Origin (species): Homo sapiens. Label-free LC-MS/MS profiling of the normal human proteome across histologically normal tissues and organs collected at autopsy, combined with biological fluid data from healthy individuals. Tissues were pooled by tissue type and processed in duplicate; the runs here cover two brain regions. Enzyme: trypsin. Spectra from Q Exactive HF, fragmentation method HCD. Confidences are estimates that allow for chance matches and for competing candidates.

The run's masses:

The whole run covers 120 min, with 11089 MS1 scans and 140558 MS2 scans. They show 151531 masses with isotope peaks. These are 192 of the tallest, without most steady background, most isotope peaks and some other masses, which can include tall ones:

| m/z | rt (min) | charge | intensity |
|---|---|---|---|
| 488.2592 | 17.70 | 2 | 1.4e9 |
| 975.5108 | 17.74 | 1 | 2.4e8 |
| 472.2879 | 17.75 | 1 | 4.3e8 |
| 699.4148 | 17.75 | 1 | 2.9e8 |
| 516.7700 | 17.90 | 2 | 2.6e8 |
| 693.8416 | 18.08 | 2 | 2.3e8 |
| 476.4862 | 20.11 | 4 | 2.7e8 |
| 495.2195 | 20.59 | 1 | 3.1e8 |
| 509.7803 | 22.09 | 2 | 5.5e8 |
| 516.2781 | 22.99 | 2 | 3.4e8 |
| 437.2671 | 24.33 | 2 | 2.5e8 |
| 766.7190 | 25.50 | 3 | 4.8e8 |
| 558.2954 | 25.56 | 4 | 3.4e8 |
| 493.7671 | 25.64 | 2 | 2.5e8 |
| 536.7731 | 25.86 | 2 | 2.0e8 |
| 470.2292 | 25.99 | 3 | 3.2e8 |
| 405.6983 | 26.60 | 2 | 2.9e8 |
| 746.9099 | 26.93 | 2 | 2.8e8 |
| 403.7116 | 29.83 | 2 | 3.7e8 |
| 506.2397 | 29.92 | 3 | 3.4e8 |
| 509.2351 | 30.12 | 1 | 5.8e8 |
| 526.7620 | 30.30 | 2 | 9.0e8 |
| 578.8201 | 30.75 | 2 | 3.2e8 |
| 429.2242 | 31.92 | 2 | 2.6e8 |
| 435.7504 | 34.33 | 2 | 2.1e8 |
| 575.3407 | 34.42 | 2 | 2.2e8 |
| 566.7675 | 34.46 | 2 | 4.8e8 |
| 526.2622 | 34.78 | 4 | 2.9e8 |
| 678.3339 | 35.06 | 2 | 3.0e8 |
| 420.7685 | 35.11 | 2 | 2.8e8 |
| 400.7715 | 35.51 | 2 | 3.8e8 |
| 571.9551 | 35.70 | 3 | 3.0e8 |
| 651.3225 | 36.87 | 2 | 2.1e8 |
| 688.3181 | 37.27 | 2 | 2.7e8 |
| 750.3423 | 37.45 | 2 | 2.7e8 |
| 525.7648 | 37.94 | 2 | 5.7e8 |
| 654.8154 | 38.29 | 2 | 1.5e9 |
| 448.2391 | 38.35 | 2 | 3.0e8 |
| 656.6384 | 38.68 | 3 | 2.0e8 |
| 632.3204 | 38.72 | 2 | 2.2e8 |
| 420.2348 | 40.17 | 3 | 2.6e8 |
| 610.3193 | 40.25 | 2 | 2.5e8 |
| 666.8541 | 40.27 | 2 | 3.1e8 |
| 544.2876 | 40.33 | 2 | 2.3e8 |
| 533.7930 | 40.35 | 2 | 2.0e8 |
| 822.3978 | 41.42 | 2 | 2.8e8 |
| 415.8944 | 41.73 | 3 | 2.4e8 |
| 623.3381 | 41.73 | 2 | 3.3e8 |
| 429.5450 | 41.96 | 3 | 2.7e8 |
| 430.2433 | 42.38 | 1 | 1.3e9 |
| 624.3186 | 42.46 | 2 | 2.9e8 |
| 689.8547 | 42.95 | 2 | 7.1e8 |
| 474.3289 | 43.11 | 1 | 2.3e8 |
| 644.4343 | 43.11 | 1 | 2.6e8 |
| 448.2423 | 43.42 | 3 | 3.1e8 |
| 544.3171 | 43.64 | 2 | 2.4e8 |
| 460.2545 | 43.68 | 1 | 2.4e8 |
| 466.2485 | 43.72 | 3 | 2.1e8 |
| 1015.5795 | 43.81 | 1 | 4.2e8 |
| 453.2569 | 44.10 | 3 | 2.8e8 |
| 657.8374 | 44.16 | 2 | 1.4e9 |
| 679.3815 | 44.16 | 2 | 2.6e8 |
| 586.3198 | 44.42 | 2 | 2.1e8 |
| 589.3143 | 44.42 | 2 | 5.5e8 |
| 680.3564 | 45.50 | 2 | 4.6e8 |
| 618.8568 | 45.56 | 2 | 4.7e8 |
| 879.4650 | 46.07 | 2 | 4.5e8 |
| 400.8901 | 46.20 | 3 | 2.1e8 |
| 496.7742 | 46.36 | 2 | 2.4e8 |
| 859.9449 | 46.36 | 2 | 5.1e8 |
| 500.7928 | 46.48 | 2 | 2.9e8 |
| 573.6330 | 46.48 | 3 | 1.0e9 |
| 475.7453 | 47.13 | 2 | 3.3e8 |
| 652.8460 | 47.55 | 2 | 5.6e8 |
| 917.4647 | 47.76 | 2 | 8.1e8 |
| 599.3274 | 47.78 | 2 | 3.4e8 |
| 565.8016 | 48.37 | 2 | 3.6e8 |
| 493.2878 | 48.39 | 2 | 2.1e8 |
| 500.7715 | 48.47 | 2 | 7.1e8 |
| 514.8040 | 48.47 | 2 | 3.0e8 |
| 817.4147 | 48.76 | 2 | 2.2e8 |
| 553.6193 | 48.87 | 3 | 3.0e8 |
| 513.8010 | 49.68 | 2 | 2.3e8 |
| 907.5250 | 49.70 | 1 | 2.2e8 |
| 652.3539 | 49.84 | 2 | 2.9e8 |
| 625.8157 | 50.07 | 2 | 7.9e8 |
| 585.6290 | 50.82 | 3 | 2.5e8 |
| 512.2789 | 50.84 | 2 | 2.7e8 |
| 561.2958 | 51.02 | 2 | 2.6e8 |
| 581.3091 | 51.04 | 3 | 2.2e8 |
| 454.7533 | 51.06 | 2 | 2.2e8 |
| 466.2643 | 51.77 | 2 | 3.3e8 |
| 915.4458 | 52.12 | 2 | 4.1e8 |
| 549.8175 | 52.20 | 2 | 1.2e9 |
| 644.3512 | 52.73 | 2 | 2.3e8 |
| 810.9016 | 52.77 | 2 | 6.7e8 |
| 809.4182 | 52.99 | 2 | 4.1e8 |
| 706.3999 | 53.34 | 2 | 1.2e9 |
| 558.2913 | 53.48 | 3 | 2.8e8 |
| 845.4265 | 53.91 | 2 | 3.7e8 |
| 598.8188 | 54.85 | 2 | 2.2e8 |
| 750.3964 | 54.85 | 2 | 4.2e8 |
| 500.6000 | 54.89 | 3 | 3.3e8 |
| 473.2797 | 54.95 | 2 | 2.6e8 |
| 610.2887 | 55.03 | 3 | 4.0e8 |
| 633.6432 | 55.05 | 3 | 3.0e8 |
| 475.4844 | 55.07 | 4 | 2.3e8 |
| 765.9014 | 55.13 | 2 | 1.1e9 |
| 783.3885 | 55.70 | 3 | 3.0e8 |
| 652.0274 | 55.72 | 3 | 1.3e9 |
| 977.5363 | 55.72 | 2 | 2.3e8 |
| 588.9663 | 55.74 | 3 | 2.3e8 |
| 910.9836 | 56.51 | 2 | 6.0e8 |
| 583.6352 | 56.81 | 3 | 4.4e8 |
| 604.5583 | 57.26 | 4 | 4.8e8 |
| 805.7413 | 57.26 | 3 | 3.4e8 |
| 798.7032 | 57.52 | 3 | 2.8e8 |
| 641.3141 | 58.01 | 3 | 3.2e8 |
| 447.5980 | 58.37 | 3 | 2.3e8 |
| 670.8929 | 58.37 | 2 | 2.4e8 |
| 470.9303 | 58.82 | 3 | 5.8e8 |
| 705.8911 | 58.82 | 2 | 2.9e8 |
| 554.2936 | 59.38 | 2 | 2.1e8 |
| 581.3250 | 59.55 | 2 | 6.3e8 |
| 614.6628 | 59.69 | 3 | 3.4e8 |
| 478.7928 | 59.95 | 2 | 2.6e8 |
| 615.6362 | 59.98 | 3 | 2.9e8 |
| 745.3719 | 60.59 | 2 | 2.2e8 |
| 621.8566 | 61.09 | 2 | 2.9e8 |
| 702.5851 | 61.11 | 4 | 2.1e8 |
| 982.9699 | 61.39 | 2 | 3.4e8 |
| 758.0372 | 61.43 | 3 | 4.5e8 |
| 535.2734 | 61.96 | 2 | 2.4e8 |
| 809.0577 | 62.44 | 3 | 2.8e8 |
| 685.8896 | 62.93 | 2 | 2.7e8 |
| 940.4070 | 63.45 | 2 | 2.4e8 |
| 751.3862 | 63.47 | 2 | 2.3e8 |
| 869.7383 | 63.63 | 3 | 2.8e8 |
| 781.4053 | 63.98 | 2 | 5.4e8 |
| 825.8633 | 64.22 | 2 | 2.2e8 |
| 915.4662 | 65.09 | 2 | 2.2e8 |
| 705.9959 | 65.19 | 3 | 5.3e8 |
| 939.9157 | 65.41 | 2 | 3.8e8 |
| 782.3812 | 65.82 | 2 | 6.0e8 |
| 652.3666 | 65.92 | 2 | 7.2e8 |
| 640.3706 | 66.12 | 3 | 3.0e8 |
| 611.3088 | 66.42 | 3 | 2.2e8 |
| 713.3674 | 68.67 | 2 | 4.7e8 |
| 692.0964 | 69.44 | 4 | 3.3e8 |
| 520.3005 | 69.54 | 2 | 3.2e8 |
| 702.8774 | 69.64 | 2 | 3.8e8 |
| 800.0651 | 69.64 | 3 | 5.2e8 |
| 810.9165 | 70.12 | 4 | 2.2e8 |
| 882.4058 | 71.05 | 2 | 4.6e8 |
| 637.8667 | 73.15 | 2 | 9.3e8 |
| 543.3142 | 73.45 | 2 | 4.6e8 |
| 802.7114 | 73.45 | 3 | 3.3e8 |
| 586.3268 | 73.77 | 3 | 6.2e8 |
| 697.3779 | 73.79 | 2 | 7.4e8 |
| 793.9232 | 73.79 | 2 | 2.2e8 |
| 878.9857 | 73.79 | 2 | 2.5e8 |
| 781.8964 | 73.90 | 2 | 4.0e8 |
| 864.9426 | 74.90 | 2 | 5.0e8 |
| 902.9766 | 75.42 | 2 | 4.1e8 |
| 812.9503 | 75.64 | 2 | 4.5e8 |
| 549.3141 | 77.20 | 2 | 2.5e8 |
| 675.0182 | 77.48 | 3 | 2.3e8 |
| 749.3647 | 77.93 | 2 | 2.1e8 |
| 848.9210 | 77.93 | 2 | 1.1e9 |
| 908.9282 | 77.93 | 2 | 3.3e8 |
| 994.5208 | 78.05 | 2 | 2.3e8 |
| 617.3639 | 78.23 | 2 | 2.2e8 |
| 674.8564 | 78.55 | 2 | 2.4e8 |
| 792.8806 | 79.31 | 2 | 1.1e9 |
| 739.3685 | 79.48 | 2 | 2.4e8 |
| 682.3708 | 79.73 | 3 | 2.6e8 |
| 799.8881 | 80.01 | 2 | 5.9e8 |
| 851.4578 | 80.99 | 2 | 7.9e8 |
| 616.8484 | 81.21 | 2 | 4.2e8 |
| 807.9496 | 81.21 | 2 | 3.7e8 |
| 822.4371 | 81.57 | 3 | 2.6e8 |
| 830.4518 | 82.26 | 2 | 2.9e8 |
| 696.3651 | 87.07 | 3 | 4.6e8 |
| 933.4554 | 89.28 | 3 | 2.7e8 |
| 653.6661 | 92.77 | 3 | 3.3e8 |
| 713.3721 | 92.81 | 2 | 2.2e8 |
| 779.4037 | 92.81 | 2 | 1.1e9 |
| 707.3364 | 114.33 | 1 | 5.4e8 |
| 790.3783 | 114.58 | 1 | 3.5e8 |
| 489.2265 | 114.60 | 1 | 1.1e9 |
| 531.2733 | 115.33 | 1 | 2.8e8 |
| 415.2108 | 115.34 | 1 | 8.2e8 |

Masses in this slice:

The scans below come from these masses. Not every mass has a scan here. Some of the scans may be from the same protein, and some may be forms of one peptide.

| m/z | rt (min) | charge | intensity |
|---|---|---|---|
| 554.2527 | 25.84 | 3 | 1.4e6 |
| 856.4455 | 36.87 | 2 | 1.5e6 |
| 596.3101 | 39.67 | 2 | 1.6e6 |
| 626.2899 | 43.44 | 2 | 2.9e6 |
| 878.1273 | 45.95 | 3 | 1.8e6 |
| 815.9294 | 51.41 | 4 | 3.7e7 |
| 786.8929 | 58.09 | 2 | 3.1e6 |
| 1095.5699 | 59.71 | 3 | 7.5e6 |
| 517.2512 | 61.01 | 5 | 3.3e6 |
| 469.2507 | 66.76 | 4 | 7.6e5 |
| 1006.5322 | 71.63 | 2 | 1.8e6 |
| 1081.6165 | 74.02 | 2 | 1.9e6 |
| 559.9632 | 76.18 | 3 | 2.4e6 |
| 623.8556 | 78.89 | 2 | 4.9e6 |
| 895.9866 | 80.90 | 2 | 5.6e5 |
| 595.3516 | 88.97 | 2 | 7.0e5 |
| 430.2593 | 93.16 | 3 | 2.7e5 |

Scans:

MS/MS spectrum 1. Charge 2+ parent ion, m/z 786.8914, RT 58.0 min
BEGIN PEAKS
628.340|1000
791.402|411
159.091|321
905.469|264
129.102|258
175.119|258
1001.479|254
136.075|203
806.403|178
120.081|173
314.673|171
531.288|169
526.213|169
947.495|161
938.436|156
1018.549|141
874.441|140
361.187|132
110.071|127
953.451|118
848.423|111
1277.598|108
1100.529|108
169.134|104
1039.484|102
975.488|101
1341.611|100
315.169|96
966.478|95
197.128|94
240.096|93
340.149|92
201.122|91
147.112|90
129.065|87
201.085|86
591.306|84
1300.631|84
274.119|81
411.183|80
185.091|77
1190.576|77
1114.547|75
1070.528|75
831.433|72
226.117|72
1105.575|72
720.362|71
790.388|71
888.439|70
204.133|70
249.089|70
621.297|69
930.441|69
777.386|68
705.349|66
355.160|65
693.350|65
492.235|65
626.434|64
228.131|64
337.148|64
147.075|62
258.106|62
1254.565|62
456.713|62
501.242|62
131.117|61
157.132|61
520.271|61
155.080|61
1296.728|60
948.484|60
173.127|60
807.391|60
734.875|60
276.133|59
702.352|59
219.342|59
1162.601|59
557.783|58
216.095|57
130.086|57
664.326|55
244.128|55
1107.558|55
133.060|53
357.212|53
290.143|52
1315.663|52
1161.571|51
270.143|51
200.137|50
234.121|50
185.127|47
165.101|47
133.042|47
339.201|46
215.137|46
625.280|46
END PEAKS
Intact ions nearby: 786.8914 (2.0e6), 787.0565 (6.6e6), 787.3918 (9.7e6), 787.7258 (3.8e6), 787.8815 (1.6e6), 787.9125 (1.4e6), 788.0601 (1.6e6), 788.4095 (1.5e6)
Peptide call: KDLYANTVLSGGSTM(ox)
Assignment confidence: fairly confident, 85%
Other contenders: something unlisted (doubtful, 15%)
Ions assigned: 244.128: b2 | 357.212: b3 | 520.271: b4 | 591.306: b5 | 705.349: b6 | 806.403: b7 | 905.469: b8 | 1018.549: b9 | 1105.575: b10 | 1162.601: b11 | 249.089: y2-H2O | 226.117: b2-H2O | 339.201: b3-H2O | 888.439: b8-NH3 | 136.075: Imm-Y

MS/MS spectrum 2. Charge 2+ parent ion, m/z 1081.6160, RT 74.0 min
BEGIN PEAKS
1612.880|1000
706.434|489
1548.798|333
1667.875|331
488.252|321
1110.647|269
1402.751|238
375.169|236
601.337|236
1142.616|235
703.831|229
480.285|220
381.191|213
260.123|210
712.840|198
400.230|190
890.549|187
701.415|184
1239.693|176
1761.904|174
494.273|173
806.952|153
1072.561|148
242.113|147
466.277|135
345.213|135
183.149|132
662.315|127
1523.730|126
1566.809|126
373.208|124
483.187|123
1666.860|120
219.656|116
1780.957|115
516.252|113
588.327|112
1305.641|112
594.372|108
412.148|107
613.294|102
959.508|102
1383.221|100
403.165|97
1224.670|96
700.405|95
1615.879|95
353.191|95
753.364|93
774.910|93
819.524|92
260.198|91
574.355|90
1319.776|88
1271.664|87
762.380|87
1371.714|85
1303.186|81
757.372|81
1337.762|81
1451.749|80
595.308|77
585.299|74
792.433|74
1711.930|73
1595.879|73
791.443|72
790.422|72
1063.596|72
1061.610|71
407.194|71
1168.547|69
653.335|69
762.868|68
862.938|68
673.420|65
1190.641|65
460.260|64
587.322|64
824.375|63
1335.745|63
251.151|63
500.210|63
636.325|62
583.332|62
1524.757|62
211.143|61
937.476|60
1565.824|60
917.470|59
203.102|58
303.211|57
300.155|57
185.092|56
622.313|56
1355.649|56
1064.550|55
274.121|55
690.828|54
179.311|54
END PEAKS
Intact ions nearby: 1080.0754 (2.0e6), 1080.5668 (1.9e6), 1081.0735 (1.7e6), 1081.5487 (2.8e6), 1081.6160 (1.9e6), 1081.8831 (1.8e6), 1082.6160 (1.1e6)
Peptide call: VTHIVPIYEGYALPHAILR
Assignment confidence: confident, 99%
Other contenders: none in contention
Ions assigned: 706.434: y6 | 819.524: y7 | 890.549: y8 | 1110.647: y10 | 1239.693: y11 | 1402.751: y12 | 1612.880: y14 | 806.952: y14(2+) | 1711.930: y15 | 1761.904: b16 | 1595.879: y14-NH3

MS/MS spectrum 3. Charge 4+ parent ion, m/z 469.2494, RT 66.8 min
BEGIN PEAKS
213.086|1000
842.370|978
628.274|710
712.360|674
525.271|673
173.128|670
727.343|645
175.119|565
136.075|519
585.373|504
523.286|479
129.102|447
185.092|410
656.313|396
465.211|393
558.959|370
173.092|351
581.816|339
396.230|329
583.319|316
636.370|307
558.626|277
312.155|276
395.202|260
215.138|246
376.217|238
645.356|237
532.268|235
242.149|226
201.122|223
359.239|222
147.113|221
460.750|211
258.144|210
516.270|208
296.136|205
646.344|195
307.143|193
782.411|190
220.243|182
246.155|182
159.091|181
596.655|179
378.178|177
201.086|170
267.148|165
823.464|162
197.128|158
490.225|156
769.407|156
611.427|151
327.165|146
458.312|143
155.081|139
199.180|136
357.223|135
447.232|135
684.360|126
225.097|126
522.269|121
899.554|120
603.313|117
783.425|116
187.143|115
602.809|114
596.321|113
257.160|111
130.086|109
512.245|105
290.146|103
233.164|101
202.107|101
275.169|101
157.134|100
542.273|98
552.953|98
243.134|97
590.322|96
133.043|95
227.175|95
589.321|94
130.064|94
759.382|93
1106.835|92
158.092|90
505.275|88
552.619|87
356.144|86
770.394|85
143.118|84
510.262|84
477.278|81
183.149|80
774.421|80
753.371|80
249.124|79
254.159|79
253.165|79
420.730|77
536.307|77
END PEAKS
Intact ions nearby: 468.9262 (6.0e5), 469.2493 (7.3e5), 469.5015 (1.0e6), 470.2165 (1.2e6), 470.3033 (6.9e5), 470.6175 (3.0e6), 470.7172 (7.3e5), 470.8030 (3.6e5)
Peptide call: SLRPEEIEELREAFR
Assignment confidence: confident, 99%
Other contenders: none in contention
Ions assigned: 175.119: y1 | 522.269: y4 | 396.230: y6(2+) | 460.750: y7(2+) | 525.271: y8(2+) | 581.816: y9(2+) | 646.344: y10(2+) | 759.382: y12(2+) | 558.626: y13(3+) | 596.321: y14(3+) | 201.122: b2 | 357.223: b3 | 583.319: b5 | 712.360: b6 | 542.273: b9(2+) | 158.092: y1-NH3 | 774.421: y6-NH3 | 516.270: y8-H2O(2+) | 173.128: a2 | 356.144: internal PEE | 512.245: internal RPEE | 558.959: y13(3+) iso1 | 596.655: y14(3+) iso1

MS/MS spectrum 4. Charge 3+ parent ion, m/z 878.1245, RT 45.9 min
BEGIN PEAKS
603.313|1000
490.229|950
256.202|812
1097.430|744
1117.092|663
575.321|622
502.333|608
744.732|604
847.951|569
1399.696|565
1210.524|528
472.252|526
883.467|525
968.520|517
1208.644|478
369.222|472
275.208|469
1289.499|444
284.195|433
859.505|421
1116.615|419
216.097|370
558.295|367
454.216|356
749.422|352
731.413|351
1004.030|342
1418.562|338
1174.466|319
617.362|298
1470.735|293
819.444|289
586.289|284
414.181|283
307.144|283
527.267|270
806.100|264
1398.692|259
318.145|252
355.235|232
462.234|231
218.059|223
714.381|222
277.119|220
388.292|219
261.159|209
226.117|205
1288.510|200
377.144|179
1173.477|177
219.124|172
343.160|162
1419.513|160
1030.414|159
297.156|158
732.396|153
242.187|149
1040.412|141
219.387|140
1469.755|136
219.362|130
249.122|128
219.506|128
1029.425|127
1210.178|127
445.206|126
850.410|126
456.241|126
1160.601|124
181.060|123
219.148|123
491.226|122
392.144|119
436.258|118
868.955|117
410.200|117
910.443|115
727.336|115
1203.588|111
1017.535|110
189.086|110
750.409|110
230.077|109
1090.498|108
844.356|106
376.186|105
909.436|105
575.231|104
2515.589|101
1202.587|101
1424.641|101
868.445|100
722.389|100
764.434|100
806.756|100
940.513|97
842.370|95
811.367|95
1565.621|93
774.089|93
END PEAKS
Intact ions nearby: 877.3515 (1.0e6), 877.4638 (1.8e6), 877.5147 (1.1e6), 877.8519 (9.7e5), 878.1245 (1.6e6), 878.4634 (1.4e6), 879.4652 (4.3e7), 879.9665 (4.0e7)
Peptide call: SQPSPQ(deam)AGLAGPGPAGYSTARPTIPPR
Assignment confidence: tentative, 60%
Other contenders: SQPSPQAGLAGPGPAGYSTARPTIPPR with an M+1 precursor (doubtful, 30%)
Either deamidation, or the instrument picked a heavier isotope.
Ions assigned for the first candidate: 369.222: y3 | 819.444: y16(2+) | 847.951: y17(2+) | 883.467: y18(2+) | 968.520: y20(2+) | 1004.030: y21(2+) | 1117.092: y23(2+) | 1160.601: y24(2+) | 216.097: b2

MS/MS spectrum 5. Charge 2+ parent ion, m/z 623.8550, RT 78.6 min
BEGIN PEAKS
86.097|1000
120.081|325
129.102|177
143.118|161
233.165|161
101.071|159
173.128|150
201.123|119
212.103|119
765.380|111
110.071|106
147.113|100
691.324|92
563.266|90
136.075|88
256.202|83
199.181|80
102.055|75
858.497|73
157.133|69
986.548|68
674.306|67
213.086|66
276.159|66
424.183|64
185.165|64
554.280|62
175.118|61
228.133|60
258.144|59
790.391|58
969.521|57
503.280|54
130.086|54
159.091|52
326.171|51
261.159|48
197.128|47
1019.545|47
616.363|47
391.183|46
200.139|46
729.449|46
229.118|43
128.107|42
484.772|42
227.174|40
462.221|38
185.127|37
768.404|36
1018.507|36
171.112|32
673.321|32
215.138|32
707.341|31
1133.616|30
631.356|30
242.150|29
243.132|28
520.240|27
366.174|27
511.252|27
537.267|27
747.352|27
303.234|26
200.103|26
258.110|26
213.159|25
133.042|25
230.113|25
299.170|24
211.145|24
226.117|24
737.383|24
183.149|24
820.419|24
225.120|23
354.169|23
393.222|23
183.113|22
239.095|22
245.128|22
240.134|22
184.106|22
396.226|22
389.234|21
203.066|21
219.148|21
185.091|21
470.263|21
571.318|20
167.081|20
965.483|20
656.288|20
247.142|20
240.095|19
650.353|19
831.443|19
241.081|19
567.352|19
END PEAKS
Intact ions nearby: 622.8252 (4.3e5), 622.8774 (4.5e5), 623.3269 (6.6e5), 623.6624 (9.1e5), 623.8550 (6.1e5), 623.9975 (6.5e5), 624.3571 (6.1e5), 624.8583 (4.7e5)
Peptide call: LFQELLNLEK
Assignment confidence: confident, 99%
Other contenders: none in contention
Ions assigned: 147.113: y1 | 276.159: y2 | 389.234: y3 | 503.280: y4 | 616.363: y5 | 729.449: y6 | 858.497: y7 | 986.548: y8 | 1133.616: y9 | 261.159: b2 | 129.102: y1-H2O | 130.086: y1-NH3 | 258.144: y2-H2O | 969.521: y8-NH3 | 484.772: y8-H2O(2+) | 233.165: a2 | 470.263: internal ELLN | 86.097: Imm-L/I | 101.071: Imm-Q | 102.055: Imm-E | 120.081: Imm-F

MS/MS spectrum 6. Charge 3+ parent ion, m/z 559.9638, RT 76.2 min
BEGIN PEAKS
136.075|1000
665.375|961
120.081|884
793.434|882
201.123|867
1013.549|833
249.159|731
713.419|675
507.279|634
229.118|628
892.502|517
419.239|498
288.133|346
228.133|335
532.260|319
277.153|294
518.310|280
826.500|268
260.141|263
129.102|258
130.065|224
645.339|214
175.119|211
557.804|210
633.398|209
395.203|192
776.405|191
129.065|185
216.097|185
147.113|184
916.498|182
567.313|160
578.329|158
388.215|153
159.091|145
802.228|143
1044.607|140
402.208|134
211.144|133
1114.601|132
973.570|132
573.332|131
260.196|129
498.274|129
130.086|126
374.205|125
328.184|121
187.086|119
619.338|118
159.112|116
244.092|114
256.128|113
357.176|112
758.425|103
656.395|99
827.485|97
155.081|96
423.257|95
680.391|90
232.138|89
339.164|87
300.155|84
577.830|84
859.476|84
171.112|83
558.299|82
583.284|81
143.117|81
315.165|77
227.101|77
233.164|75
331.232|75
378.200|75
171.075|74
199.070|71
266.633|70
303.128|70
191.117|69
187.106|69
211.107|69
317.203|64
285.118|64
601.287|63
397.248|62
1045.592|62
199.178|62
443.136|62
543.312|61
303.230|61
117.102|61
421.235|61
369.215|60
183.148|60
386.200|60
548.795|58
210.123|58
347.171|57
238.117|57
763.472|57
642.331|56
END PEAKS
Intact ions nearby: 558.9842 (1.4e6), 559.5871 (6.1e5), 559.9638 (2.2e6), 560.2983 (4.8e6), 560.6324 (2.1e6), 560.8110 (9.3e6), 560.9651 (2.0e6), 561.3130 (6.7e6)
Peptide call: LYTWTPGTLLHYGR
Assignment confidence: confident, 99%
Other contenders: none in contention
Ions assigned: 175.119: y1 | 232.138: y2 | 395.203: y3 | 532.260: y4 | 266.633: y4(2+) | 645.339: y5 | 758.425: y6 | 859.476: y7 | 916.498: y8 | 1013.549: y9 | 507.279: y9(2+) | 1114.601: y10 | 557.804: y10(2+) | 277.153: b2 | 378.200: b3 | 642.331: b11(2+) | 421.235: y7-H2O(2+) | 498.274: y9-H2O(2+) | 548.795: y10-H2O(2+) | 249.159: a2 | 238.117: internal TPG-H2O | 256.128: internal TPG | 357.176: internal TPGT | 369.215: internal PGTL | 136.075: Imm-Y | 159.091: Imm-W

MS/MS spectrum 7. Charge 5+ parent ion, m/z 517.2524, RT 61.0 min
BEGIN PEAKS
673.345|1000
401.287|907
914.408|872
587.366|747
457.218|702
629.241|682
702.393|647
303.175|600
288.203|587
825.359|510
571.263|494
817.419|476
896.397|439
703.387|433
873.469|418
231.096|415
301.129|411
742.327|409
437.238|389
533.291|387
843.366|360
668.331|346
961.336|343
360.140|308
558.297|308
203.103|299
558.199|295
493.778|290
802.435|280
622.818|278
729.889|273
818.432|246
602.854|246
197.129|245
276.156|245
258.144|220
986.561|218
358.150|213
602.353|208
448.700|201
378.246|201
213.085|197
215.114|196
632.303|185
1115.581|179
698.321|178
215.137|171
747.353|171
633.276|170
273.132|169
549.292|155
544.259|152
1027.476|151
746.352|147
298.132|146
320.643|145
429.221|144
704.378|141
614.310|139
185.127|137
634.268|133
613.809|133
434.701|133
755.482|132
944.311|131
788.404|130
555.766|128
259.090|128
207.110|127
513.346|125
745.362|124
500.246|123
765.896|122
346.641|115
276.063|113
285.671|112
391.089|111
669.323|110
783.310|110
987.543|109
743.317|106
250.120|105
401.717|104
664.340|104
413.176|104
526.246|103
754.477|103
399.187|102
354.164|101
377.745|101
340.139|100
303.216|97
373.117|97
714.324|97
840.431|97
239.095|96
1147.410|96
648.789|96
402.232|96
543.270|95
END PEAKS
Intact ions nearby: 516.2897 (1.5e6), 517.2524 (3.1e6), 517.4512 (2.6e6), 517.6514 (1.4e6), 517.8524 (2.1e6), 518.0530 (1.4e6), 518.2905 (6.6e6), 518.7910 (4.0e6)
Peptide call: not identified

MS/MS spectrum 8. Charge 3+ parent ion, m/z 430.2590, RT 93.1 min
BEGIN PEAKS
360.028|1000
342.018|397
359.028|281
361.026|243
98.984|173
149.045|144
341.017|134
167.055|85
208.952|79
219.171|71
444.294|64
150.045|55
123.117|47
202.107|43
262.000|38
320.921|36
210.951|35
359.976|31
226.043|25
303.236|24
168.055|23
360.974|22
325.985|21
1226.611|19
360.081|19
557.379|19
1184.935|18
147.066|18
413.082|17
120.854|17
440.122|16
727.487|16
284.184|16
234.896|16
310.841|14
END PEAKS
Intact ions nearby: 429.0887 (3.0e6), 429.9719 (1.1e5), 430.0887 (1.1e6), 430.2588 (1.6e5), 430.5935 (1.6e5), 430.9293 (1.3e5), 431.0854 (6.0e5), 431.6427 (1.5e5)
Peptide call: VLDAYGLLGVLR
Assignment confidence: fairly confident, 90%
Other contenders: none in contention
Ions assigned: 444.294: y4 | 557.379: y5 | 727.487: y7

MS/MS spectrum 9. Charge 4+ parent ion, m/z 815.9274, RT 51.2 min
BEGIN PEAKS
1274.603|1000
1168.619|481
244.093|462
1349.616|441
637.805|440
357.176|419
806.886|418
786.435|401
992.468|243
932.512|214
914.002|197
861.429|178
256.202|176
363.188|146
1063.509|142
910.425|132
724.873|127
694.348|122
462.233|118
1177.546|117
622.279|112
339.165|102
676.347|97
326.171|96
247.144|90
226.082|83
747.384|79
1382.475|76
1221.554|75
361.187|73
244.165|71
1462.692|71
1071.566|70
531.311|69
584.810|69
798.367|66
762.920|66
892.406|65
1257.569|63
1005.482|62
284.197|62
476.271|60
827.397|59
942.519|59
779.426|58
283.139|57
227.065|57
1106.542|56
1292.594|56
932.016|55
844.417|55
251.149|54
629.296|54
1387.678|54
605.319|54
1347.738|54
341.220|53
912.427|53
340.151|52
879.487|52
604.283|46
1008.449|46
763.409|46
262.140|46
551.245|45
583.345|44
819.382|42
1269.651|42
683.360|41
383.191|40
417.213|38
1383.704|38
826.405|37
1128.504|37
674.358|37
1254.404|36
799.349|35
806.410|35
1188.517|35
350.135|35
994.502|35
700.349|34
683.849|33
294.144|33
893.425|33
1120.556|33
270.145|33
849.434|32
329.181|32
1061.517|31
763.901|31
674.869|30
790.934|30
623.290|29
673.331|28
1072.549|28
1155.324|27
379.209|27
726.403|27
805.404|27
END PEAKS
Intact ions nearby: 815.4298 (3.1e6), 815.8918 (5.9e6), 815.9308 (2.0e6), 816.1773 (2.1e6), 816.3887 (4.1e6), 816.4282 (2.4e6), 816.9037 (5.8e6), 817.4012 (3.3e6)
Peptide call: TPGPPSAQSSPIDAQPATPLPQKDPAQPLEPK
Assignment confidence: fairly confident, 90%
Other contenders: none in contention
Ions assigned: 244.165: y2 | 583.345: y5 | 879.487: y8 | 994.502: y9 | 1347.738: y12 | 674.358: y12(2+) | 779.426: y14(2+) | 914.002: y17(2+) | 910.425: b10 | 1120.556: b12 | 892.406: b10-H2O

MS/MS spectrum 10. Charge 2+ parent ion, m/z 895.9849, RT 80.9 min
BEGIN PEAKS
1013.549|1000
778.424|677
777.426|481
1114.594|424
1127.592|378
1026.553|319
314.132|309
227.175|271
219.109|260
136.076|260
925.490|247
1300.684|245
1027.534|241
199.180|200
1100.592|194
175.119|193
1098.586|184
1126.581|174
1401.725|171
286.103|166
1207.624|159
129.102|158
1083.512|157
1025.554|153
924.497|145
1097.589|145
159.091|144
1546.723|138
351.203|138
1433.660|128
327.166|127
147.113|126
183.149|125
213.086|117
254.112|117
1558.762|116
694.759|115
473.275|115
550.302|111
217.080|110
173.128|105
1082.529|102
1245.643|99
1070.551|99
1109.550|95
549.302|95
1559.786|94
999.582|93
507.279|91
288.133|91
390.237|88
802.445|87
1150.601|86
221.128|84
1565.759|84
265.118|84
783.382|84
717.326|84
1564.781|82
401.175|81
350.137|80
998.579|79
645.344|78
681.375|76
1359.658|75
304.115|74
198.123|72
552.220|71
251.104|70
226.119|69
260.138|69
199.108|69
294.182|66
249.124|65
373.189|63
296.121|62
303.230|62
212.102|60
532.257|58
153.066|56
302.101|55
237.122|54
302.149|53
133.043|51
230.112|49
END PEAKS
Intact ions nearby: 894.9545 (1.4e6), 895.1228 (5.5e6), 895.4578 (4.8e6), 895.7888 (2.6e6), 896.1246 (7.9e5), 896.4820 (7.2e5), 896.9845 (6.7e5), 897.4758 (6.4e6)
Compared with scan 6, the neutral mass is about 113.09 Da heavier. The peaks in common include scan 6's y1, y4, y5, y9, y9(2+) and y10. Moved by the same mass: that scan's b2 to 390.237 (b3 here).
Peptide call: ILYTWTPGTLLHYGR
Assignment confidence: confident, 99%
Other contenders: none in contention
Ions assigned: 175.119: y1 | 532.257: y4 | 645.344: y5 | 1013.549: y9 | 507.279: y9(2+) | 1114.594: y10 | 1300.684: y11 | 1401.725: y12 | 1564.781: y13 | 227.175: b2 | 390.237: b3 | 473.275: b4-H2O | 199.180: a2 | 136.076: Imm-Y | 159.091: Imm-W

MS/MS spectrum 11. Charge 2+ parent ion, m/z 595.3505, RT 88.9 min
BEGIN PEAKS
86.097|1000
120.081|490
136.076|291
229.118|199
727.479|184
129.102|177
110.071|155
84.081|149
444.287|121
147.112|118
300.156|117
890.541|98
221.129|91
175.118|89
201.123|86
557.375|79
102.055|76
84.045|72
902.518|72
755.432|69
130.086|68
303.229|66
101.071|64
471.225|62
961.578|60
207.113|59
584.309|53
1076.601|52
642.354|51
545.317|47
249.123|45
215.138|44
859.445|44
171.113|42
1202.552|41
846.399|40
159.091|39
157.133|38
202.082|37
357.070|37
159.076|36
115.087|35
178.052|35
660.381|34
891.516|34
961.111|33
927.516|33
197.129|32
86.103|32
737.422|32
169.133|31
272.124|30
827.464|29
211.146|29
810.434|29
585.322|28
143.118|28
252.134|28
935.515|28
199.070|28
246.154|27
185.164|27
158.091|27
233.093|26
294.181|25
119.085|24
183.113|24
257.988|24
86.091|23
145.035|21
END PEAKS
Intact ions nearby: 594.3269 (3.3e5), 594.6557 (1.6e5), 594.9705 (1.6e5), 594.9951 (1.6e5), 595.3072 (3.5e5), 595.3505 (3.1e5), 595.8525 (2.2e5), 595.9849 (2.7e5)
Compared with scan 8, the neutral mass is about 99.07 Da lighter. Recurring here: that scan's y4, y5 and y7.
Peptide call: LDAYGLLGVLR
Assignment confidence: confident, 99%
Other contenders: none in contention
Ions assigned: 175.118: y1 | 444.287: y4 | 557.375: y5 | 727.479: y7 | 890.541: y8 | 961.578: y9 | 1076.601: y10 | 229.118: b2 | 300.156: b3 | 158.091: y1-NH3 | 201.123: a2 | 143.118: internal GL-CO | 171.113: internal GL | 86.097: Imm-L/I | 136.076: Imm-Y

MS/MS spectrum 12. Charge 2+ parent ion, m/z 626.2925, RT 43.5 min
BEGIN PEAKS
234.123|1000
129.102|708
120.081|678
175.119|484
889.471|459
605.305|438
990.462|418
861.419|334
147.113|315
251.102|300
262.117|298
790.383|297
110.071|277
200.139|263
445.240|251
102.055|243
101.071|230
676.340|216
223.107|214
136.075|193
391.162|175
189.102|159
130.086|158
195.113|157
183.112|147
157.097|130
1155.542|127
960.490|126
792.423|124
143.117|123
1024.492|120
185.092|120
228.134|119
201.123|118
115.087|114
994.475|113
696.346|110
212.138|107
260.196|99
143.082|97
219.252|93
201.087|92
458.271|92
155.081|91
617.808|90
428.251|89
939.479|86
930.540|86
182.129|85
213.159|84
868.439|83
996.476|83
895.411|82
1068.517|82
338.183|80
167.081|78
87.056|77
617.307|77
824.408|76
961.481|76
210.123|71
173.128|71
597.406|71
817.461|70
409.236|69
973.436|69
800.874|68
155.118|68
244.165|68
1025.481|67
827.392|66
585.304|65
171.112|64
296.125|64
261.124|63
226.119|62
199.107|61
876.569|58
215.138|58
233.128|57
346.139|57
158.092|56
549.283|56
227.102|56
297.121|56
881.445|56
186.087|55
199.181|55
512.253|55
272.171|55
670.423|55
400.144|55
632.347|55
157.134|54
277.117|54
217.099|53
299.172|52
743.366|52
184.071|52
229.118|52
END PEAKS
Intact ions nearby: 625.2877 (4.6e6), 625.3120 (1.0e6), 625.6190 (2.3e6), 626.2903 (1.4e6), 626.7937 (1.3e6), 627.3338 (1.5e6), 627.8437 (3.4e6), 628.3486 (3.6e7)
Peptide call: (cam)-GFEANAPAFDR
Assignment confidence: leaning, 65%
Other contenders: something unlisted (doubtful, 35%)
Ions assigned: 175.119: y1 | 605.305: y5 | 676.340: y6 | 790.383: y7 | 861.419: y8 | 990.462: y9 | 262.117: b2 | 391.162: b3 | 158.092: y1-NH3 | 973.436: y9-NH3 | 87.056: a1 | 234.123: a2 | 102.055: Imm-E | 120.081: Imm-F

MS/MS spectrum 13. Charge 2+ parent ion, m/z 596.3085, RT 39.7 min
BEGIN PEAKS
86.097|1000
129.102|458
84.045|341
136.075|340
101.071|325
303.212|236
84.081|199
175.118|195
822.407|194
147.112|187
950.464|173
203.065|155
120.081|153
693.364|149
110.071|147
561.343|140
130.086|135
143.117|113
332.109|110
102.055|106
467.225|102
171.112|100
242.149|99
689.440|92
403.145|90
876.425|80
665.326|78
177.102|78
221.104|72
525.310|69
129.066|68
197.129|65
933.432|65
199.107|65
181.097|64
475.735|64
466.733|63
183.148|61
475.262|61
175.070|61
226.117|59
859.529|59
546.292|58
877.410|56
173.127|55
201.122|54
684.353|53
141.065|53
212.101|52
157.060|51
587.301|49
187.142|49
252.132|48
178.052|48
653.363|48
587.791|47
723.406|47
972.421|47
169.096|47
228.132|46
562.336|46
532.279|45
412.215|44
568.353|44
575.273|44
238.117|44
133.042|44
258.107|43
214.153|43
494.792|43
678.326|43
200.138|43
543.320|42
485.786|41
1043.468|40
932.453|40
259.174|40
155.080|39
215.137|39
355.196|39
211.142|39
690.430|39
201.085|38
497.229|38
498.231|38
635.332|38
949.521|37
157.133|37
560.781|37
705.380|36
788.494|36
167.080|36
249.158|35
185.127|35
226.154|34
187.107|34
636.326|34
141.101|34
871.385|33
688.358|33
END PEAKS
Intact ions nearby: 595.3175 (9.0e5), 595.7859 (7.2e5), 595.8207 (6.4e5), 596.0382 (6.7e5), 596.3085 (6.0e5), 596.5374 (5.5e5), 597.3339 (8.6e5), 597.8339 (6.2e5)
Peptide call: AGIQEFQDKR
Assignment confidence: confident, 99%
Other contenders: none in contention
Ions assigned: 175.118: y1 | 303.212: y2 | 546.292: y4 | 693.364: y5 | 822.407: y6 | 950.464: y7 | 475.735: y7(2+) | 532.279: y8(2+) | 129.066: b2 | 242.149: b3 | 932.453: y7-H2O | 933.432: y7-NH3 | 466.733: y7-H2O(2+) | 467.225: y7-NH3(2+) | 871.385: b8-H2O | 101.071: a2 | 214.153: a3 | 587.301: precursor-H2O(2+) | 587.791: precursor-NH3(2+) | 84.045: Imm-E-H2O | 84.081: Imm-K-NH3 | 86.097: Imm-L/I | 102.055: Imm-E | 120.081: Imm-F

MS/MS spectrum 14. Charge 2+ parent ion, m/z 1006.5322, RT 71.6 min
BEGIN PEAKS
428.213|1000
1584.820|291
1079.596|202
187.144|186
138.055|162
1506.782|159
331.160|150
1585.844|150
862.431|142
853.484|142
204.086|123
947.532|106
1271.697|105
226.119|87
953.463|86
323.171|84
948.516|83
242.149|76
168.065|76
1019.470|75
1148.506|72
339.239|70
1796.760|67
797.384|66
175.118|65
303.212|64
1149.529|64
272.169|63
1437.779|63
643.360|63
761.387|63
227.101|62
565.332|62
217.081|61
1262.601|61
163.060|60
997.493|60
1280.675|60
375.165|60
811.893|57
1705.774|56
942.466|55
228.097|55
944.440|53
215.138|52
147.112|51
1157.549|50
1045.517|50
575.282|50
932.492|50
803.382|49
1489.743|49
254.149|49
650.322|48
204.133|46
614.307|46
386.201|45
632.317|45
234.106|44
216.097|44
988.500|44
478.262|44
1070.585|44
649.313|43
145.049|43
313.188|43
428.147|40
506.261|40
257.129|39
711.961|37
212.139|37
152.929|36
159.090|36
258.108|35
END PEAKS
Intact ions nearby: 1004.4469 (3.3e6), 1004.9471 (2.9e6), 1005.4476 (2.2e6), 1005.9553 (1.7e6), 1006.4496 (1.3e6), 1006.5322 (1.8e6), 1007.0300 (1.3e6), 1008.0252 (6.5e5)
Peptide call: GSTFLPEPLKPQAAFPPQS
Assignment confidence: fairly confident, 90%
Other contenders: none in contention
Ions assigned: 234.106: y2 | 331.160: y3 | 428.213: y4 | 575.282: y5 | 942.466: y9 | 1280.675: y12 | 1506.782: y14 | 506.261: b5 | 1070.585: b10 | 1437.779: b14 | 1584.820: b15 | 216.097: y2-H2O | 217.081: y2-NH3 | 1489.743: y14-NH3 | 228.097: b3-H2O | 375.165: b4-H2O | 478.262: a5 | 323.171: internal PPQ | 339.239: internal PLK | 565.332: internal PEPLK

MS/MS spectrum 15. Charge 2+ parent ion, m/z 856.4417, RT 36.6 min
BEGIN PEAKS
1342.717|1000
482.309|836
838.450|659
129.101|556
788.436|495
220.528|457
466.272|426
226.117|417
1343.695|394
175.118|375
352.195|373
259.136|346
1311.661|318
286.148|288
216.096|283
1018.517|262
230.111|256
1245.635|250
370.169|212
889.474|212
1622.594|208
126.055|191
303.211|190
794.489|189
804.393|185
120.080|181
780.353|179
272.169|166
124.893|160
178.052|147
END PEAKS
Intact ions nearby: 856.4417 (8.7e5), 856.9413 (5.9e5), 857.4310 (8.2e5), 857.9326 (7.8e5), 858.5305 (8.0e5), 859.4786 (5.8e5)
Peptide call: SGPQPNLETPPQPPPR
Assignment confidence: confident, 99%
Other contenders: none in contention
Ions assigned: 175.118: y1 | 272.169: y2 | 466.272: y4 | 788.436: y7 | 889.474: y8 | 1018.517: y9 | 1245.635: y11 | 1342.717: y12 | 370.169: b4 | 352.195: y3-NH3 | 804.393: y15-NH3(2+)

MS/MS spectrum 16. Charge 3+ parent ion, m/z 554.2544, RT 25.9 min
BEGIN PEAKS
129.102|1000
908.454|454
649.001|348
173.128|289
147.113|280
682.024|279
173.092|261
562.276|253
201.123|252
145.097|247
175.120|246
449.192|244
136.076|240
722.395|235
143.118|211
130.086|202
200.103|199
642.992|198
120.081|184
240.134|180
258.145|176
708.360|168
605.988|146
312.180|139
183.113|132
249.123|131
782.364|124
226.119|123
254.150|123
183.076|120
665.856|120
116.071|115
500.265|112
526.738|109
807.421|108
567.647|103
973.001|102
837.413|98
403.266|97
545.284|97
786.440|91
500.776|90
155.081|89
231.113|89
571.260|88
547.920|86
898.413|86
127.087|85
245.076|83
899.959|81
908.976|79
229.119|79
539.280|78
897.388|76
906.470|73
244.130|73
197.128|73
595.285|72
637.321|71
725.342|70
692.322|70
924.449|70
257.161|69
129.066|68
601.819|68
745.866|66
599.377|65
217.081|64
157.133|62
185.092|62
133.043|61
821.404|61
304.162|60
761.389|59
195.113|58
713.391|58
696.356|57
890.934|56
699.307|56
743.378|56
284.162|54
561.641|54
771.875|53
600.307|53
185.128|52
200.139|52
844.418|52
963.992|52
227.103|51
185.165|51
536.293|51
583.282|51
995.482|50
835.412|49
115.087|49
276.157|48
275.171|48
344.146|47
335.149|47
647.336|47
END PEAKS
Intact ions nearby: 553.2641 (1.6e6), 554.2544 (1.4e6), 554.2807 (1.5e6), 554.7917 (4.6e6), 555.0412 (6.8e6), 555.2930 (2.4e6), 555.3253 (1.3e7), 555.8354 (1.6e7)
Peptide call: EFDKDKDGYINC(cam)R with an M+1 precursor
Assignment confidence: fairly confident, 90%
Other contenders: none in contention
Ions assigned: 175.120: y1 | 335.149: y2 | 449.192: y3 | 562.276: y4 | 725.342: y5 | 782.364: y6 | 897.388: y7 | 692.322: y11(2+) | 249.123: a2 | 547.920: precursor-H2O(3+) | 120.081: Imm-F | 133.043: Imm-C(cam) | 136.076: Imm-Y

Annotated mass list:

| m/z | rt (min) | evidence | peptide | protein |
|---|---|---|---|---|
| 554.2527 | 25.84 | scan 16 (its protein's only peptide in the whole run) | EFDKDKDGYINC(cam)R with an M+1 precursor | CABP1 (rests on one peptide) |
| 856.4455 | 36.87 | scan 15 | SGPQPNLETPPQPPPR | SYNJ1 |
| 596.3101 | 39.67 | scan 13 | AGIQEFQDKR | SYNJ1 |
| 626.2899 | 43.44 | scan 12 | (cam)-GFEANAPAFDR (uncertain) | SYNJ1, if the peptide is right |
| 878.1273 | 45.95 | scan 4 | SQPSPQ(deam)AGLAGPGPAGYSTARPTIPPR (uncertain) | SYNJ1 |
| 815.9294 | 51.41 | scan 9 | TPGPPSAQSSPIDAQPATPLPQKDPAQPLEPK | SYNJ1 |
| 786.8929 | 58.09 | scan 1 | KDLYANTVLSGGSTM(ox) | ACTBL2 |
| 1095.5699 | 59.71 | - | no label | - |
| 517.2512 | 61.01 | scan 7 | no label | - |
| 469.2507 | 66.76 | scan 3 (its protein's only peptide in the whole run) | SLRPEEIEELREAFR | CABP1 (rests on one peptide) |
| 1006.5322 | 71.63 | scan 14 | GSTFLPEPLKPQAAFPPQS | SYNJ1 |
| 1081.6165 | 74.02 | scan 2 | VTHIVPIYEGYALPHAILR | ACTBL2 |
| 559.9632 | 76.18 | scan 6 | LYTWTPGTLLHYGR | SYNJ1 |
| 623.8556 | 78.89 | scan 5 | LFQELLNLEK | DIRAS2 |
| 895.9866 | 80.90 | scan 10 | ILYTWTPGTLLHYGR | SYNJ1 |
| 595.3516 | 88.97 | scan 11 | LDAYGLLGVLR | SYNJ1 |
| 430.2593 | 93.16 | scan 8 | VLDAYGLLGVLR | SYNJ1 |

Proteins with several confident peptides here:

- Scans 1 and 2: 2 peptides of Beta-actin-like protein 2 (ACTBL2, Q562R1). These scans cover residues 160-178 and 292-306 of its 376 residues.
- Scans 3 and 16: 2 peptides of Calcium-binding protein 1 (CABP1, Q9NZU7). These scans cover residues 221-248 of its 370 residues.
- Scans 4, 6, 8, 9, 10, 11, 13, 14 and 15: 9 peptides of Synaptojanin-1 (SYNJ1, O43426). These scans cover residues 56-67, 569-578, 837-851, 1075-1106, 1175-1201, 1233-1251 and 1274-1289 of its 1573 residues. Scan 12 may belong here too.